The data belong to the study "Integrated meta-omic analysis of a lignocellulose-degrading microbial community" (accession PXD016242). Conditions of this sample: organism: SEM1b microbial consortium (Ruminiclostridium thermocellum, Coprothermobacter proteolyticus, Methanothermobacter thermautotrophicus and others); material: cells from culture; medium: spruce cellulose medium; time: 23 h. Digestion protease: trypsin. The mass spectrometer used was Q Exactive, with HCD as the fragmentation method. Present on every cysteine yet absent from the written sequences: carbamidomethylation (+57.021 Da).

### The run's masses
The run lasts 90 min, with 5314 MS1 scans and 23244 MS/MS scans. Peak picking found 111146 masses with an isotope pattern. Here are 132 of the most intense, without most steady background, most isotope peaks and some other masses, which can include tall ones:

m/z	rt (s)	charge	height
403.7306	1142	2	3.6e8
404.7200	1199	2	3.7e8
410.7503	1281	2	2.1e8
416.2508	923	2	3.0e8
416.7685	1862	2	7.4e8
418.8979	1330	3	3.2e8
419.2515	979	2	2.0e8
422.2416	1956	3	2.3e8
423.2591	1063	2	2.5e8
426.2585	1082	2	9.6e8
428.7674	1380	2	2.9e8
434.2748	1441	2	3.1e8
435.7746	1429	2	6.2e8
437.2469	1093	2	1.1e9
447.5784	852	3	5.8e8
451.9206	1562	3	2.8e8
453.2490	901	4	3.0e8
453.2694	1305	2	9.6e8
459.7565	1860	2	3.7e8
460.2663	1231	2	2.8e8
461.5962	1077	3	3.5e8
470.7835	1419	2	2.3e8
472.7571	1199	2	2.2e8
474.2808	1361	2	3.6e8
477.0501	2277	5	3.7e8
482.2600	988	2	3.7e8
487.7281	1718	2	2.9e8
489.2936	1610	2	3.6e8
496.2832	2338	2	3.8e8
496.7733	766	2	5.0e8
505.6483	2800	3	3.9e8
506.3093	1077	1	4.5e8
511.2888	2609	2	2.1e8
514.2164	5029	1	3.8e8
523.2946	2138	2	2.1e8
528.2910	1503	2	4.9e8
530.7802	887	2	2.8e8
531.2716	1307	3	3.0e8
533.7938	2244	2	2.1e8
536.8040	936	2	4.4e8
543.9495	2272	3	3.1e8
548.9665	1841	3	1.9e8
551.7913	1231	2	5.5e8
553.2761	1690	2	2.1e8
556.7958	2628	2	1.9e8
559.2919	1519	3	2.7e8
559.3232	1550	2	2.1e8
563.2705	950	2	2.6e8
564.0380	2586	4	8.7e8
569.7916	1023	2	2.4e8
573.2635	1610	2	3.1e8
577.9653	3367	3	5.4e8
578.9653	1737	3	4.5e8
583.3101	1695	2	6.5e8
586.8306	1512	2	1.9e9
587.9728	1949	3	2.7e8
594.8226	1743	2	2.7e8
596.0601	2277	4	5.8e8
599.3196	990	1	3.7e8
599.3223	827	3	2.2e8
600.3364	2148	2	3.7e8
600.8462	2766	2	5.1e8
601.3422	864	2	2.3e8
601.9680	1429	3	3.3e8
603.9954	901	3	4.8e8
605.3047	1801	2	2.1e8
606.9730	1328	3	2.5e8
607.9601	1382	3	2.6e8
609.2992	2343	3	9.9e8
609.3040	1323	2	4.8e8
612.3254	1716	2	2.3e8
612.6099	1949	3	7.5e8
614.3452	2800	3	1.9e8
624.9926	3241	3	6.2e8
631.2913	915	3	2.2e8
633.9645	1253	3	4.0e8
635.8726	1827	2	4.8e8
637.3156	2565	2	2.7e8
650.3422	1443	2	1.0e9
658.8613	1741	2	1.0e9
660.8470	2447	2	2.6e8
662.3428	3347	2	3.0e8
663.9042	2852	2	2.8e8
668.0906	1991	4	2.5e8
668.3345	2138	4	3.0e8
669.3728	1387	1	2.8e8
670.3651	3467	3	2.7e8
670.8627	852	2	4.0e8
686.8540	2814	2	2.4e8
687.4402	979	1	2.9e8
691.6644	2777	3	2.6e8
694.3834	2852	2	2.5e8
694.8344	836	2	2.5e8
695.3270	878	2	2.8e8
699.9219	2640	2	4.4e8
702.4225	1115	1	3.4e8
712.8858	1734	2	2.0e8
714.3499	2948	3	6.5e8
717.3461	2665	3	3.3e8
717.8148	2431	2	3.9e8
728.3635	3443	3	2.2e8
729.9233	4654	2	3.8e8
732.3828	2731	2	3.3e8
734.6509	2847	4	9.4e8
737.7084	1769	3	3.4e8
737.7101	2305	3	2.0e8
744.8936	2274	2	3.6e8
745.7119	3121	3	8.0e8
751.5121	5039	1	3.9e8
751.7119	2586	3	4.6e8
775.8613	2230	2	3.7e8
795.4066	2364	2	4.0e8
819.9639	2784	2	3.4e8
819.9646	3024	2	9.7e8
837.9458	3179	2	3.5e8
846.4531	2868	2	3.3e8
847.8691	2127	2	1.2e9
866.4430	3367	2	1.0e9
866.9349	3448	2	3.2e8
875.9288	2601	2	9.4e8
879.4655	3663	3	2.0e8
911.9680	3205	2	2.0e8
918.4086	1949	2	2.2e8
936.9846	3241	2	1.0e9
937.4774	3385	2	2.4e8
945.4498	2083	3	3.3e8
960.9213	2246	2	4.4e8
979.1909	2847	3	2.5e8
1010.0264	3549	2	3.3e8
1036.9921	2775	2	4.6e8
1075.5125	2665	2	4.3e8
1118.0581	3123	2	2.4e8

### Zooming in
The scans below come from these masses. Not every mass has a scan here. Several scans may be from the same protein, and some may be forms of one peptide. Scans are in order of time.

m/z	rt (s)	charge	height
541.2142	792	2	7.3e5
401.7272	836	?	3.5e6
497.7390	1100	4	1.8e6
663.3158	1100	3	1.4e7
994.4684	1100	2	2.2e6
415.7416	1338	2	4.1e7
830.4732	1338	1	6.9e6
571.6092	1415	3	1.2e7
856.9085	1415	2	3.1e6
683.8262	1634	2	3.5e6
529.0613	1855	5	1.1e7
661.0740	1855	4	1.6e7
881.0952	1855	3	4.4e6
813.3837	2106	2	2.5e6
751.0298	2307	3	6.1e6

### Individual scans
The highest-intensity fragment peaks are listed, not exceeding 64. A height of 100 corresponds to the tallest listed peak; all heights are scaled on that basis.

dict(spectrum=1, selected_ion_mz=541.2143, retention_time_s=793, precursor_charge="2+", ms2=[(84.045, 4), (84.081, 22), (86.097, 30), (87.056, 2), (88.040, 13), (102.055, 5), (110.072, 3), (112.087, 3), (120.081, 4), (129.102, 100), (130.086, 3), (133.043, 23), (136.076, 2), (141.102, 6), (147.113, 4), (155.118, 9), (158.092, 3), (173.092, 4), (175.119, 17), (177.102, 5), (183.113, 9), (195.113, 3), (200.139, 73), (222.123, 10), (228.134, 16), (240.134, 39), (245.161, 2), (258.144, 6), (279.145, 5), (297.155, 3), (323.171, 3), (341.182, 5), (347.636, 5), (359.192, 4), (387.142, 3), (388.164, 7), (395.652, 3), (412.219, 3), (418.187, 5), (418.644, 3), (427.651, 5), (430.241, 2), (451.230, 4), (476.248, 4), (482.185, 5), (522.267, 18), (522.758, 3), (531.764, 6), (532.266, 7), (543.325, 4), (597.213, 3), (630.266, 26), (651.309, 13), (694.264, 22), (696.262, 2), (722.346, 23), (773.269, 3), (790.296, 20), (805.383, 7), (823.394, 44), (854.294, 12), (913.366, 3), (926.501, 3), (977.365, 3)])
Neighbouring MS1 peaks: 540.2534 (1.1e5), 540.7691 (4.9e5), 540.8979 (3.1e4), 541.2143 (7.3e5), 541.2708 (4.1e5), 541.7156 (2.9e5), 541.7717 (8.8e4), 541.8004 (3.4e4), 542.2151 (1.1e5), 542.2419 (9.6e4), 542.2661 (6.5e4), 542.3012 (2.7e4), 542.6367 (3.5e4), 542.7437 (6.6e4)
Interpretation: NICPDCM(ox)R [confident]
Fragment ions: 200.139 -> a2, 86.097 -> imm(L/I), 630.266 -> y5-64, 133.043 -> imm(C(cam)), 694.264 -> y5, 790.296 -> y6-64, 175.119 -> y1, 228.134 -> b2, 88.040 -> imm(D), 854.294 -> y6, 388.164 -> b3, 427.651 -> y6(2+), 347.636 -> y5(2+), 418.187 -> y3-64, 482.185 -> y3, 395.652 -> y6-64(2+), 158.092 -> y1-17, 112.087 -> imm(R-17), 597.213 -> y4, 418.644 -> y6-18(2+), 87.056 -> a1
Apparently also in the isolation window: EKTAEAFER/2 at m/z 540.77, with 258.144 -> b2, 359.192 -> b3, 451.230 -> y3, 522.267 -> y4, 651.309 -> y5, 722.346 -> y6, 823.394 -> y7

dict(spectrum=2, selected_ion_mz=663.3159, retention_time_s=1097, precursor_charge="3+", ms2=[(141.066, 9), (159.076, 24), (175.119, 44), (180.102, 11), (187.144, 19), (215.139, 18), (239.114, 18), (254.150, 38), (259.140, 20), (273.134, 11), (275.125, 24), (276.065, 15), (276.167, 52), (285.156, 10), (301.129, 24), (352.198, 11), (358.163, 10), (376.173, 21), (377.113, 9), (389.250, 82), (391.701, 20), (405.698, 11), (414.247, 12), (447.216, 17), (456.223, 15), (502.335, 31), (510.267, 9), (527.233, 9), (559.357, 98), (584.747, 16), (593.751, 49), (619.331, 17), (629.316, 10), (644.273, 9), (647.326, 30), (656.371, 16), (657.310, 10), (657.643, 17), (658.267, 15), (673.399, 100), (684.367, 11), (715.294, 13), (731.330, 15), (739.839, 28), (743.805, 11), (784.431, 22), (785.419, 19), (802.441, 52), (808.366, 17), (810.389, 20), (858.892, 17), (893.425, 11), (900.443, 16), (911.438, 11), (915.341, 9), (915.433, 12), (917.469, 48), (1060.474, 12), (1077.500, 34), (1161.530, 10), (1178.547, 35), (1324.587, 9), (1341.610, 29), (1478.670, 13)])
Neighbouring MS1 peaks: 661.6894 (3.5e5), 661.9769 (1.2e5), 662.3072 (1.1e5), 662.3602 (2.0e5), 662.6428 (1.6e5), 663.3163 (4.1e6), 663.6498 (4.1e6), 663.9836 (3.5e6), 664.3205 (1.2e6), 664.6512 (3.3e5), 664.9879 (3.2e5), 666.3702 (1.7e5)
Interpretation: GTLTHHYTCDENGLITR [confident]
Fragment ions: 673.399 -> y6, 559.357 -> y5, 389.250 -> y3, 802.441 -> y7, 276.167 -> y2, 593.751 -> b10(2+), 917.469 -> y8, 175.119 -> y1, 254.150 -> b3-18, 1178.547 -> y10, 1077.500 -> y9, 502.335 -> y4, 647.326 -> b6, 1341.610 -> y11, 739.839 -> y12(2+), 275.125 -> int HH, 301.129 -> int HY, 159.076 -> b2, 784.431 -> y7-18, 376.173 -> int THH, 810.389 -> b7, 259.140 -> y2-17, 187.144 -> int TL-28, 785.419 -> y7-17, 239.114 -> int TH, 215.139 -> int TL, 858.892 -> y14(2+), 619.331 -> a6, 808.366 -> y13(2+), 447.216 -> b8-18(2+), 657.643 -> precursor-17(3+), 656.371 -> y6-17, 900.443 -> y8-17, 584.747 -> b10-18(2+), 276.065 -> int CD, 658.267 -> b11(2+), 731.330 -> y12-17(2+), 456.223 -> b8(2+), 715.294 -> b12(2+), 1478.670 -> y12, 915.433 -> y15(2+), 1060.474 -> y9-17, 743.805 -> b13(2+), 273.134 -> int HY-28, 352.198 -> int LTH, 911.438 -> b8, 405.698 -> b7(2+), 893.425 -> b8-18, 1161.530 -> y10-17, 629.316 -> b6-18, 285.156 -> int NGL, 657.310 -> precursor-18(3+), 358.163 -> int THH-18, 527.233 -> b9-18(2+), 1324.587 -> y11-17, 141.066 -> b2-18, 510.267 -> b5, 377.113 -> int TCD

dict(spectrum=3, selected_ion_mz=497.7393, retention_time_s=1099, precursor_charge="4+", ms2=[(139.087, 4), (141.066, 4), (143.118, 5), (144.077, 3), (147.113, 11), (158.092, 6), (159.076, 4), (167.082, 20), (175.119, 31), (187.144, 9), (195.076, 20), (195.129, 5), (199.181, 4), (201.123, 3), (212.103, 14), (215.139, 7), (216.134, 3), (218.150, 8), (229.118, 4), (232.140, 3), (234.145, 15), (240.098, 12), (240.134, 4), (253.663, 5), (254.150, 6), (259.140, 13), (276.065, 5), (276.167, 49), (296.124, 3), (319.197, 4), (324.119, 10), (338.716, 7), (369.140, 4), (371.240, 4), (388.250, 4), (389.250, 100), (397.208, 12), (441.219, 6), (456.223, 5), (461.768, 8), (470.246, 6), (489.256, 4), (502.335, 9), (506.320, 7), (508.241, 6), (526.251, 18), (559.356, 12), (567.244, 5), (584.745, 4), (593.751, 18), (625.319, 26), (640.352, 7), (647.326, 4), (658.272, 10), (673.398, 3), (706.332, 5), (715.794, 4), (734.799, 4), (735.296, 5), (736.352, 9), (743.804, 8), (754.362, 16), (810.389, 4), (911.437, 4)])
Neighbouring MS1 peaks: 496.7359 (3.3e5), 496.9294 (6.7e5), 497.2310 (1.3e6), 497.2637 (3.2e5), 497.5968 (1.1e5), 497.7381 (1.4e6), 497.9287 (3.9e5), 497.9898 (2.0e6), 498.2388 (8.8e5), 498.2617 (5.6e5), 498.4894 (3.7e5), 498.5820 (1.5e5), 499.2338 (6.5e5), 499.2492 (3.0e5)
The same neutral mass as scan 2, in a different charge state and at about the same time. Recurring here: that scan's b11(2+), b13(2+), y1, y2, y3, y4, y5 and y6.
Interpretation: GTLTHHYTCDENGLITR [confident]
Fragment ions: 389.250 -> y3, 276.167 -> y2, 175.119 -> y1, 593.751 -> b10(2+), 259.140 -> y2-17, 559.356 -> y5, 658.272 -> b11(2+), 502.335 -> y4, 187.144 -> int TL-28, 743.804 -> b13(2+), 215.139 -> int TL, 158.092 -> y1-17, 254.150 -> b3-18, 276.065 -> int CD, 195.129 -> y3(2+), 735.296 -> b13-17(2+), 456.223 -> b8(2+), 810.389 -> b7, 141.066 -> b2-18, 159.076 -> b2, 584.745 -> b10-18(2+), 647.326 -> b6, 489.256 -> int LTHH, 734.799 -> b13-18(2+), 371.240 -> y3-18, 911.437 -> b8, 673.398 -> y6

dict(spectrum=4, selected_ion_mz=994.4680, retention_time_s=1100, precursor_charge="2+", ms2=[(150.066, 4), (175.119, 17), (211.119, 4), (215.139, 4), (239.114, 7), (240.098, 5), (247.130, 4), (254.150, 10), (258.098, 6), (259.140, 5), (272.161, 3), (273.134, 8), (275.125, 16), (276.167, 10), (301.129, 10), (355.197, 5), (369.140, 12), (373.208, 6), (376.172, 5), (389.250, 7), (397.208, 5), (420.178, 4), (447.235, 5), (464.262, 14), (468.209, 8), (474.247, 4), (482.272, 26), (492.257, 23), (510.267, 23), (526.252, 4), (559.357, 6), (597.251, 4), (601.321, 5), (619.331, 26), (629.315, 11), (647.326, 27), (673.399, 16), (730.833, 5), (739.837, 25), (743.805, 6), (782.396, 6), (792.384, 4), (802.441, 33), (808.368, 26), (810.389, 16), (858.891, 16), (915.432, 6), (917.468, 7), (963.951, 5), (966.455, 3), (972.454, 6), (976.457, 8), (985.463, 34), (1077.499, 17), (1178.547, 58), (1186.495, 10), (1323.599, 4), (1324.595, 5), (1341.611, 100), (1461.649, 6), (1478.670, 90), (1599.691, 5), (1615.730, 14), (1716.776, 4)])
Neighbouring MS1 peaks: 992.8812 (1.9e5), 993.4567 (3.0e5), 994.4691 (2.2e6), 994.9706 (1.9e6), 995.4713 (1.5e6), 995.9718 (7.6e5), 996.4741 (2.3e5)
The same neutral mass as scan 2, at another charge and at about the same time. The peaks in common include scan 2's y9, y10, y11, y12, y12(2+), y13(2+), y14(2+) and y15(2+).
Interpretation: GTLTHHYTCDENGLITR [confident]
Fragment ions: 1341.611 -> y11, 1478.670 -> y12, 1178.547 -> y10, 985.463 -> precursor-18(2+), 802.441 -> y7, 647.326 -> b6, 482.272 -> a5, 808.368 -> y13(2+), 619.331 -> a6, 739.837 -> y12(2+), 492.257 -> b5-18, 510.267 -> b5, 175.119 -> y1, 1077.499 -> y9, 275.125 -> int HH, 810.389 -> b7, 858.891 -> y14(2+), 673.399 -> y6, 1615.730 -> y13, 629.315 -> b6-18, 301.129 -> int HY, 276.167 -> y2, 1186.495 -> b10, 254.150 -> b3-18, 273.134 -> int HY-28, 239.114 -> int TH, 917.468 -> y8, 389.250 -> y3, 743.805 -> b13(2+), 559.357 -> y5, 1461.649 -> y12-17, 915.432 -> y15(2+), 373.208 -> b4, 782.396 -> a7, 259.140 -> y2-17, 376.172 -> int THH, 730.833 -> y12-18(2+), 1324.595 -> y11-17, 1599.691 -> b14, 355.197 -> b4-18, 247.130 -> int HH-28, 1716.776 -> y14, 215.139 -> int TL, 792.384 -> b7-18, 211.119 -> int TH-28, 1323.599 -> y11-18, 272.161 -> b3

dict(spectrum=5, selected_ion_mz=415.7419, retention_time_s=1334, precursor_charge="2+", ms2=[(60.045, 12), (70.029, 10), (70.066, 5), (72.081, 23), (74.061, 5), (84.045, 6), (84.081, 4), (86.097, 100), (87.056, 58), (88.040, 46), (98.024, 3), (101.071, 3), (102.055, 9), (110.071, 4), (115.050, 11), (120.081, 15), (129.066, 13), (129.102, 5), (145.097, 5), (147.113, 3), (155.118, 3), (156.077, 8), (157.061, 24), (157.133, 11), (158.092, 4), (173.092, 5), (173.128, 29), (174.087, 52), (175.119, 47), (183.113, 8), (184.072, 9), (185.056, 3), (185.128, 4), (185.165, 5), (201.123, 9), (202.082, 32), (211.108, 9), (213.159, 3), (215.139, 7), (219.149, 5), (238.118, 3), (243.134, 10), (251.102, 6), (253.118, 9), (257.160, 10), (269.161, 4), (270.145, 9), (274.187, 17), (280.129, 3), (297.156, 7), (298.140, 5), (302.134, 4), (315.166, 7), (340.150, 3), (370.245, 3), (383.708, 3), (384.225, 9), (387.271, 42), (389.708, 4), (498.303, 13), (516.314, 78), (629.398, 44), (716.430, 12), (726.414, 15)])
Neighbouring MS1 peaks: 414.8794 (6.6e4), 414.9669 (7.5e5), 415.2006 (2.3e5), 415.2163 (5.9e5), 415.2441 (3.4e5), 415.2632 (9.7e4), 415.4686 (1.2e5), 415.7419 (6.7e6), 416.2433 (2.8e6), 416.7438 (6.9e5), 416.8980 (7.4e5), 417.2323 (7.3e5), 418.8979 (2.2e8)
Interpretation: NSLELVR [probable]
Fragment ions: 86.097 -> imm(L/I), 516.314 -> y4, 87.056 -> a1, 174.087 -> a2, 175.119 -> y1, 629.398 -> y5, 387.271 -> y3, 202.082 -> b2, 173.128 -> int SL-28, 72.081 -> imm(V), 274.187 -> y2, 498.303 -> y4-18, 716.430 -> y6, 60.045 -> imm(S), 257.160 -> y2-17, 243.134 -> int LE, 201.123 -> int SL, 184.072 -> b2-18, 102.055 -> imm(E), 183.113 -> int SL-18, 297.156 -> b3-18, 215.139 -> int LE-28, 315.166 -> b3, 84.045 -> imm(E-18), 298.140 -> b3-17, 185.165 -> int LV-28, 158.092 -> y1-17, 185.056 -> b2-17, 213.159 -> int LV, 370.245 -> y3-17

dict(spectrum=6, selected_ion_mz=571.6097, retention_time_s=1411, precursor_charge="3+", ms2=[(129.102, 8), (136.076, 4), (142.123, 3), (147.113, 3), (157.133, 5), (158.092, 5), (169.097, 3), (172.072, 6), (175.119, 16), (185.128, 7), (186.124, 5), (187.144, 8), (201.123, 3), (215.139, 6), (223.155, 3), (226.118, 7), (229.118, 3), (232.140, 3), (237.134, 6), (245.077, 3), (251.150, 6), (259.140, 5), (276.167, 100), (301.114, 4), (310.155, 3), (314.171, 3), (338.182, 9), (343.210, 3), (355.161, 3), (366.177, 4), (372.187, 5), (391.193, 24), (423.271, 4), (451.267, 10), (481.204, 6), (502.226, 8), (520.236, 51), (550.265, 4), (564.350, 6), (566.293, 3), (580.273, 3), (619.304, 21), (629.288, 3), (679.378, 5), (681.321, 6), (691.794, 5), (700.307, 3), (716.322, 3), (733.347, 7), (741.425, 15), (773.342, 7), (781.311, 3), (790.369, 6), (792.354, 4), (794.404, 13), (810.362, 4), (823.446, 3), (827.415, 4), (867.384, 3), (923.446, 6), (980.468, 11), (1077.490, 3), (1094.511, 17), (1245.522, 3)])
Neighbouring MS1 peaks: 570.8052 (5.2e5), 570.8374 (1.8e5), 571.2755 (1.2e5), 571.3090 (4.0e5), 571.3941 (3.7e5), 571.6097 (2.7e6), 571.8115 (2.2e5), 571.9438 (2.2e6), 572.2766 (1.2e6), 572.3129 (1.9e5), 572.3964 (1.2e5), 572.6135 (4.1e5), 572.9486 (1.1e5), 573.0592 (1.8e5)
Interpretation: ITVHLDDEGNVEDTR [confident]
Fragment ions: 276.167 -> y2, 520.236 -> y4, 391.193 -> y3, 619.304 -> y5, 1094.511 -> b10, 175.119 -> y1, 794.404 -> b7, 980.468 -> b9, 451.267 -> b4, 338.182 -> int TVH, 502.226 -> y4-18, 187.144 -> a2, 733.347 -> y6, 773.342 -> y7-17, 251.150 -> int HL, 215.139 -> b2, 237.134 -> int VH, 481.204 -> int HLDD, 564.350 -> b5, 172.072 -> int GN, 790.369 -> y7, 923.446 -> b8, 691.794 -> y12-17(2+), 679.378 -> b6, 158.092 -> y1-17, 259.140 -> y2-17, 423.271 -> a4, 301.114 -> int EGN, 366.177 -> int HLD, 310.155 -> y5(2+), 201.123 -> int TV, 223.155 -> int HL-28, 229.118 -> int LD, 1245.522 -> y11-17, 716.322 -> y6-17, 245.077 -> int DE, 700.307 -> y12(2+), 1077.490 -> b10-17

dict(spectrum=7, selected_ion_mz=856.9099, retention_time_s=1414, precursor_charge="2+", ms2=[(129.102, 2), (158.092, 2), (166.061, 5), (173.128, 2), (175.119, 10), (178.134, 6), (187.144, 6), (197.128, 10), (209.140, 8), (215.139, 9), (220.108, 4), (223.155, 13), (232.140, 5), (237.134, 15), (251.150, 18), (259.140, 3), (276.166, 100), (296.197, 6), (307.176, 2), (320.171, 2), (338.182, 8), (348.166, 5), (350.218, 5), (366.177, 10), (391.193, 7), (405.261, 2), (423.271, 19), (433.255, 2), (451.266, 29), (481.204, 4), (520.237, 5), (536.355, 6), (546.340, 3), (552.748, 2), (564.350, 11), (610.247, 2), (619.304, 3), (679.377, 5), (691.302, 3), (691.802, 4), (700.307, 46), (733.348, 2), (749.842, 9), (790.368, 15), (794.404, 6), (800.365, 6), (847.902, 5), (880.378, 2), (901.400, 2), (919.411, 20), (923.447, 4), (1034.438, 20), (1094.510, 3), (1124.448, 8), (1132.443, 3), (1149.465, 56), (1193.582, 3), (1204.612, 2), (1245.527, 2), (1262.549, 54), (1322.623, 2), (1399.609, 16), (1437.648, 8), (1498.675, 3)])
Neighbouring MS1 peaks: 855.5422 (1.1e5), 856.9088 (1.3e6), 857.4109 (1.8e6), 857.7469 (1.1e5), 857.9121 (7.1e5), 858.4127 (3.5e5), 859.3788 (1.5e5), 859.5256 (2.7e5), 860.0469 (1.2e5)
The same neutral mass as scan 6, in a different charge state and at about the same time. The peaks in common include that scan's y1, y2, y3, y4, y5, y6, y7 and y12(2+).
Interpretation: ITVHLDDEGNVEDTR [confident]
Fragment ions: 276.166 -> y2, 1149.465 -> y10, 1262.549 -> y11, 700.307 -> y12(2+), 451.266 -> b4, 1034.438 -> y9, 919.411 -> y8, 423.271 -> a4, 251.150 -> int HL, 1399.609 -> y12, 790.368 -> y7, 237.134 -> int VH, 223.155 -> int HL-28, 564.350 -> b5, 197.128 -> b2-18, 366.177 -> int HLD, 175.119 -> y1, 215.139 -> b2, 749.842 -> y13(2+), 1437.648 -> b13, 209.140 -> int VH-28, 338.182 -> int TVH, 391.193 -> y3, 536.355 -> a5, 794.404 -> b7, 800.365 -> y14(2+), 296.197 -> b3-18, 187.144 -> a2, 679.377 -> b6, 350.218 -> int VHL, 847.902 -> precursor-18(2+), 520.237 -> y4, 481.204 -> int HLDD, 691.802 -> y12-18(2+) 13C, 923.447 -> b8, 1498.675 -> y13, 691.302 -> y12-18(2+), 546.340 -> b5-18, 1193.582 -> b11, 619.304 -> y5, 1094.510 -> b10, 259.140 -> y2-17, 1132.443 -> y10-17, 733.348 -> y6, 433.255 -> b4-18, 901.400 -> y8-18, 1245.527 -> y11-17, 158.092 -> y1-17, 320.171 -> int TVH-18, 1322.623 -> b12

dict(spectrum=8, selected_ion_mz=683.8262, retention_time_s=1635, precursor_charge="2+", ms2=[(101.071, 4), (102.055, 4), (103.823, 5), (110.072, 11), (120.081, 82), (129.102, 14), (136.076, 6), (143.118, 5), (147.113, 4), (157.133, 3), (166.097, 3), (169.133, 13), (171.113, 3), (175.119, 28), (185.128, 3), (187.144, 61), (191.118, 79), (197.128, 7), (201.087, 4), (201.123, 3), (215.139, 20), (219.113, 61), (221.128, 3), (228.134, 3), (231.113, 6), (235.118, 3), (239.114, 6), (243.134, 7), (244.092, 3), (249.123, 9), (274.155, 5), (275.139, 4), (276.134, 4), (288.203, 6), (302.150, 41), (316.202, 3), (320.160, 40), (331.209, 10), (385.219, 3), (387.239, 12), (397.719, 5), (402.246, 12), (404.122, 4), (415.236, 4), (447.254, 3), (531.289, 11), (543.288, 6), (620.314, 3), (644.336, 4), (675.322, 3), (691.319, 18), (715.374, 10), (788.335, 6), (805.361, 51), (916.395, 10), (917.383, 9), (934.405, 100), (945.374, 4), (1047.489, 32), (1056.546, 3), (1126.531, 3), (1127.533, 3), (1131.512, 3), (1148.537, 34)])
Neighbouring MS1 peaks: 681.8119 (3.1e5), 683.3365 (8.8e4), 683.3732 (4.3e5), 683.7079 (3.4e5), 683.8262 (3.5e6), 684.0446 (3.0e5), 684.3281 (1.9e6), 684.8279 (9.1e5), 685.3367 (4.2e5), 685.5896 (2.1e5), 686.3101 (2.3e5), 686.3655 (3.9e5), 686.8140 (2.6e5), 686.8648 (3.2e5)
Interpretation: AFTIENCENIR [confident]
Fragment ions: 934.405 -> y7, 120.081 -> imm(F), 191.118 -> a2, 219.113 -> b2, 187.144 -> int TI-28, 805.361 -> y6, 302.150 -> b3-18, 320.160 -> b3, 1148.537 -> y9, 1047.489 -> y8, 175.119 -> y1, 215.139 -> int TI, 691.319 -> y5, 402.246 -> y3, 531.289 -> y4, 916.395 -> y7-18, 917.383 -> y7-17, 249.123 -> int FT, 197.128 -> int TI-18, 243.134 -> int IE, 288.203 -> y2, 788.335 -> y6-17, 231.113 -> int FT-18, 415.236 -> b4-18, 102.055 -> imm(E), 404.122 -> int ENC, 385.219 -> y3-17, 244.092 -> int EN, 221.128 -> int FT-28, 1131.512 -> y9-17, 228.134 -> int NI

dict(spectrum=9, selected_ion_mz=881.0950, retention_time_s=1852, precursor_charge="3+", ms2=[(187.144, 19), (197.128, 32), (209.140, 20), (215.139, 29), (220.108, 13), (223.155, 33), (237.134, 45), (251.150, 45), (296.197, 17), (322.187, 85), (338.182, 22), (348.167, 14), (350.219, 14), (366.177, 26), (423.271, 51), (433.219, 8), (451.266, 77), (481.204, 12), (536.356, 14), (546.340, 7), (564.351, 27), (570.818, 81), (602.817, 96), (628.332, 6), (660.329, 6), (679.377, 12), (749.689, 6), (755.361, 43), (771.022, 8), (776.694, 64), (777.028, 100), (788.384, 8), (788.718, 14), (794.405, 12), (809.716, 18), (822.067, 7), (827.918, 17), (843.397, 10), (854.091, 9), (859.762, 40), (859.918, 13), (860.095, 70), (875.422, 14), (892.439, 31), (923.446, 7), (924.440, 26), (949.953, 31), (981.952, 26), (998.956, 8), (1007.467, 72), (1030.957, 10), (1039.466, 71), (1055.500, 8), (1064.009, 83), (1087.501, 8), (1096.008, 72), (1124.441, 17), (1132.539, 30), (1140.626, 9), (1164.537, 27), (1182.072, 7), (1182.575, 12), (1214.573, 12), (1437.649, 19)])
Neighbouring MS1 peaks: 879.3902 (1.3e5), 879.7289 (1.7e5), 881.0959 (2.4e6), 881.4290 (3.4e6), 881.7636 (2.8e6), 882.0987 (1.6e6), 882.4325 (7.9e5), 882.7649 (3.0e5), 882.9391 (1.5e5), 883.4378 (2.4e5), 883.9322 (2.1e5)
Against scan 6, the neutral mass is about 928.46 Da heavier. Shared peaks include scan 6's b2, b4, b5, b6, b7 and b8. Shifted by that mass, divided by the ion's charge: scan 6's y12(2+) to 1164.537 (y19(2+) here).
Interpretation: ITVHLDDEGNVEDTRLHVM(ox)EFR [confident]
Fragment ions: 777.028 -> y19(3+) 13C, 602.817 -> y9(2+), 322.187 -> y2, 570.818 -> y9-64(2+), 451.266 -> b4, 1007.467 -> y17-64(2+), 1039.466 -> y17(2+), 860.095 -> precursor-64(3+) 13C, 776.694 -> y19(3+), 423.271 -> a4, 859.762 -> precursor-64(3+), 197.128 -> b2-18, 892.439 -> y15-64(2+), 949.953 -> y16-64(2+), 1132.539 -> y19-64(2+), 215.139 -> b2, 564.351 -> b5, 1164.537 -> y19(2+), 366.177 -> int HLD, 924.440 -> y15(2+), 981.952 -> y16(2+), 338.182 -> int TVH, 1437.649 -> b13, 187.144 -> a2, 809.716 -> y20(3+), 296.197 -> b3-18, 827.918 -> y14-64(2+), 875.422 -> precursor-17(3+), 536.356 -> a5, 350.219 -> int VHL, 859.918 -> y14(2+), 481.204 -> int HLDD, 794.405 -> b7, 679.377 -> b6, 843.397 -> y21(3+), 1030.957 -> y17-17(2+), 1140.626 -> y9-64, 433.219 -> y3-18, 923.446 -> b8, 546.340 -> b5-18, 660.329 -> y10(2+), 628.332 -> y10-64(2+)

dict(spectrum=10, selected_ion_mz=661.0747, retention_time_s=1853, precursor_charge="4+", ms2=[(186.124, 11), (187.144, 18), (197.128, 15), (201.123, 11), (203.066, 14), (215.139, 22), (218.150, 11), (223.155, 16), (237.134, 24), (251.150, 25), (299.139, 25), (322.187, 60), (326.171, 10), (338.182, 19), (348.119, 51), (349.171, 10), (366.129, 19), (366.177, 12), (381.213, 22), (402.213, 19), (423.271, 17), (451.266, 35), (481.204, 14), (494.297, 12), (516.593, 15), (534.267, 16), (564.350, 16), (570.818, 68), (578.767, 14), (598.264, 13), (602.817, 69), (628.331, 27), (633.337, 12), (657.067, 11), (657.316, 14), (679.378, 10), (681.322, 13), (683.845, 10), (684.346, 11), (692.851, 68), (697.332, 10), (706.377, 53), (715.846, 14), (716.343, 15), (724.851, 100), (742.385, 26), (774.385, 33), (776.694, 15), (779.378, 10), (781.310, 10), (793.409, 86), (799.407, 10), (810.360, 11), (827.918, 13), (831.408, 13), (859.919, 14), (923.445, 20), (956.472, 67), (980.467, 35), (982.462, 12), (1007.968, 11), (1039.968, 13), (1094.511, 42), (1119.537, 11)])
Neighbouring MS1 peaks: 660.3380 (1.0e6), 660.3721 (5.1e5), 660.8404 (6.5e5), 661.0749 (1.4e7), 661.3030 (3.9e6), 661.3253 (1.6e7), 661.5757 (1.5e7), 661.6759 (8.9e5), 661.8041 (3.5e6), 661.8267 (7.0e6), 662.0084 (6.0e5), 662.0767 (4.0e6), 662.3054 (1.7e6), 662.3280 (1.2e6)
The same neutral mass as scan 9, at another charge and at about the same time. The peaks in common include scan 9's b4, b5, b6, b8, y2, y9(2+), y14(2+) and y19(3+).
Interpretation: ITVHLDDEGNVEDTRLHVM(ox)EFR [confident]
Fragment ions: 724.851 -> y11(2+), 602.817 -> y9(2+), 570.818 -> y9-64(2+), 692.851 -> y11-64(2+), 322.187 -> y2, 1094.511 -> b10, 980.467 -> b9, 451.266 -> b4, 774.385 -> y12(2+), 742.385 -> y12-64(2+), 251.150 -> int HL, 237.134 -> int VH, 215.139 -> b2, 923.445 -> b8, 338.182 -> int TVH, 402.213 -> y9(3+), 187.144 -> a2, 423.271 -> a4, 564.350 -> b5, 534.267 -> y4-64, 223.155 -> int HL-28, 197.128 -> b2-18, 716.343 -> y11-17(2+), 776.694 -> y19(3+), 516.593 -> y12(3+), 715.846 -> y11-18(2+), 481.204 -> int HLDD, 859.919 -> y14(2+), 831.408 -> y13(2+), 598.264 -> y4, 827.918 -> y14-64(2+), 366.177 -> int HLD, 633.337 -> y5-64, 201.123 -> int TV, 349.171 -> y5(2+), 679.378 -> b6, 799.407 -> y13-64(2+), 697.332 -> y5

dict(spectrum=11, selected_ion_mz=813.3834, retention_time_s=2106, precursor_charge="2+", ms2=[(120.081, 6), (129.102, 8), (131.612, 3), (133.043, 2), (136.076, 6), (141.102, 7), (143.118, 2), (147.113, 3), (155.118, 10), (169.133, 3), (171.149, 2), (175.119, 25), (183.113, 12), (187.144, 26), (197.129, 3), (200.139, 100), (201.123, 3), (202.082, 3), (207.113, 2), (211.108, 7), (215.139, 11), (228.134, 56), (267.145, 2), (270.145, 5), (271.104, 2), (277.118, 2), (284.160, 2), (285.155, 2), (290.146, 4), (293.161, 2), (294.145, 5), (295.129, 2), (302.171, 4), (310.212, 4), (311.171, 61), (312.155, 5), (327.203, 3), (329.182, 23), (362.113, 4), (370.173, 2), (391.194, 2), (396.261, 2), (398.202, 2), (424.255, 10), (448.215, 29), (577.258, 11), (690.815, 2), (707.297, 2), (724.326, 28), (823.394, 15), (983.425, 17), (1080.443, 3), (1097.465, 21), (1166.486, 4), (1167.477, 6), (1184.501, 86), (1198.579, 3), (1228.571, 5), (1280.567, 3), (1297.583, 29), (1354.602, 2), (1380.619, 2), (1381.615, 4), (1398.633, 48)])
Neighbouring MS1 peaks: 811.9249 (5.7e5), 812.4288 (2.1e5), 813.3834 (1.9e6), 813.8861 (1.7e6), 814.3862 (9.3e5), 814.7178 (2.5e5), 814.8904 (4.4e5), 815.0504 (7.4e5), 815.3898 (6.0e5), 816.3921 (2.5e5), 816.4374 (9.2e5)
Interpretation: NITISNCVFEGTDR [confident]
Fragment ions: 200.139 -> a2, 1184.501 -> y10, 311.171 -> b3-18, 228.134 -> b2, 1398.633 -> y12, 1297.583 -> y11, 448.215 -> y4, 724.326 -> y6, 187.144 -> int IT-28, 175.119 -> y1, 329.182 -> b3, 1097.465 -> y9, 983.425 -> y8, 823.394 -> y7, 183.113 -> int IS-18, 215.139 -> int IT, 577.258 -> y5, 424.255 -> b4-18, 211.108 -> b2-17, 1167.477 -> y10-17, 120.081 -> imm(F), 312.155 -> b3-17, 1166.486 -> y10-18, 302.171 -> int TIS, 362.113 -> int SNC, 290.146 -> y2, 1381.615 -> y12-17, 197.129 -> int IT-18, 201.123 -> int IS, 1280.567 -> y11-17, 1080.443 -> y9-17, 202.082 -> int SN, 277.118 -> int FE, 391.194 -> y3, 707.297 -> y6-17, 284.160 -> int TIS-18, 133.043 -> imm(C(cam)), 1380.619 -> y12-18, 690.815 -> y12-18(2+)

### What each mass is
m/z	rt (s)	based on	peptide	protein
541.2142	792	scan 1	NICPDCM(ox)R	Transcriptional regulator, AbrB family (A3DH78)
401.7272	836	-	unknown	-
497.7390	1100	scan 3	GTLTHHYTCDENGLITR	a variant or close relative of mvhA
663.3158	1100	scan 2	GTLTHHYTCDENGLITR	a variant or close relative of mvhA
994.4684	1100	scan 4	GTLTHHYTCDENGLITR	a variant or close relative of mvhA
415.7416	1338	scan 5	NSLELVR	a variant or close relative of mvhA
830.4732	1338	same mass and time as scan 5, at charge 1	NSLELVR	a variant or close relative of mvhA
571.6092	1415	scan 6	ITVHLDDEGNVEDTR	a variant or close relative of mvhA
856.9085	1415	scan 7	ITVHLDDEGNVEDTR	a variant or close relative of mvhA
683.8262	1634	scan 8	AFTIENCENIR	pgl
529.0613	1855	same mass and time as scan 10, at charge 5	ITVHLDDEGNVEDTRLHVM(ox)EFR	a variant or close relative of mvhA
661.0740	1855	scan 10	ITVHLDDEGNVEDTRLHVM(ox)EFR	a variant or close relative of mvhA
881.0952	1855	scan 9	ITVHLDDEGNVEDTRLHVM(ox)EFR	a variant or close relative of mvhA
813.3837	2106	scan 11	NITISNCVFEGTDR	pgl
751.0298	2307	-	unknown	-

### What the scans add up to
- Scans 2, 3, 4, 5, 6, 7, 9 and 10: 4 peptides of F420-non-reducing hydrogenase subunit A (mvhA, Q50783, Methanothermobacter thermautotrophicus) or of its close relatives.
- Scans 8 and 11: 2 peptides of Polygalacturonase Pgl (pgl, L7VMH1, Thermoclostridium stercorarium). These scans cover residues 253-266 and 414-424 of its 430 residues.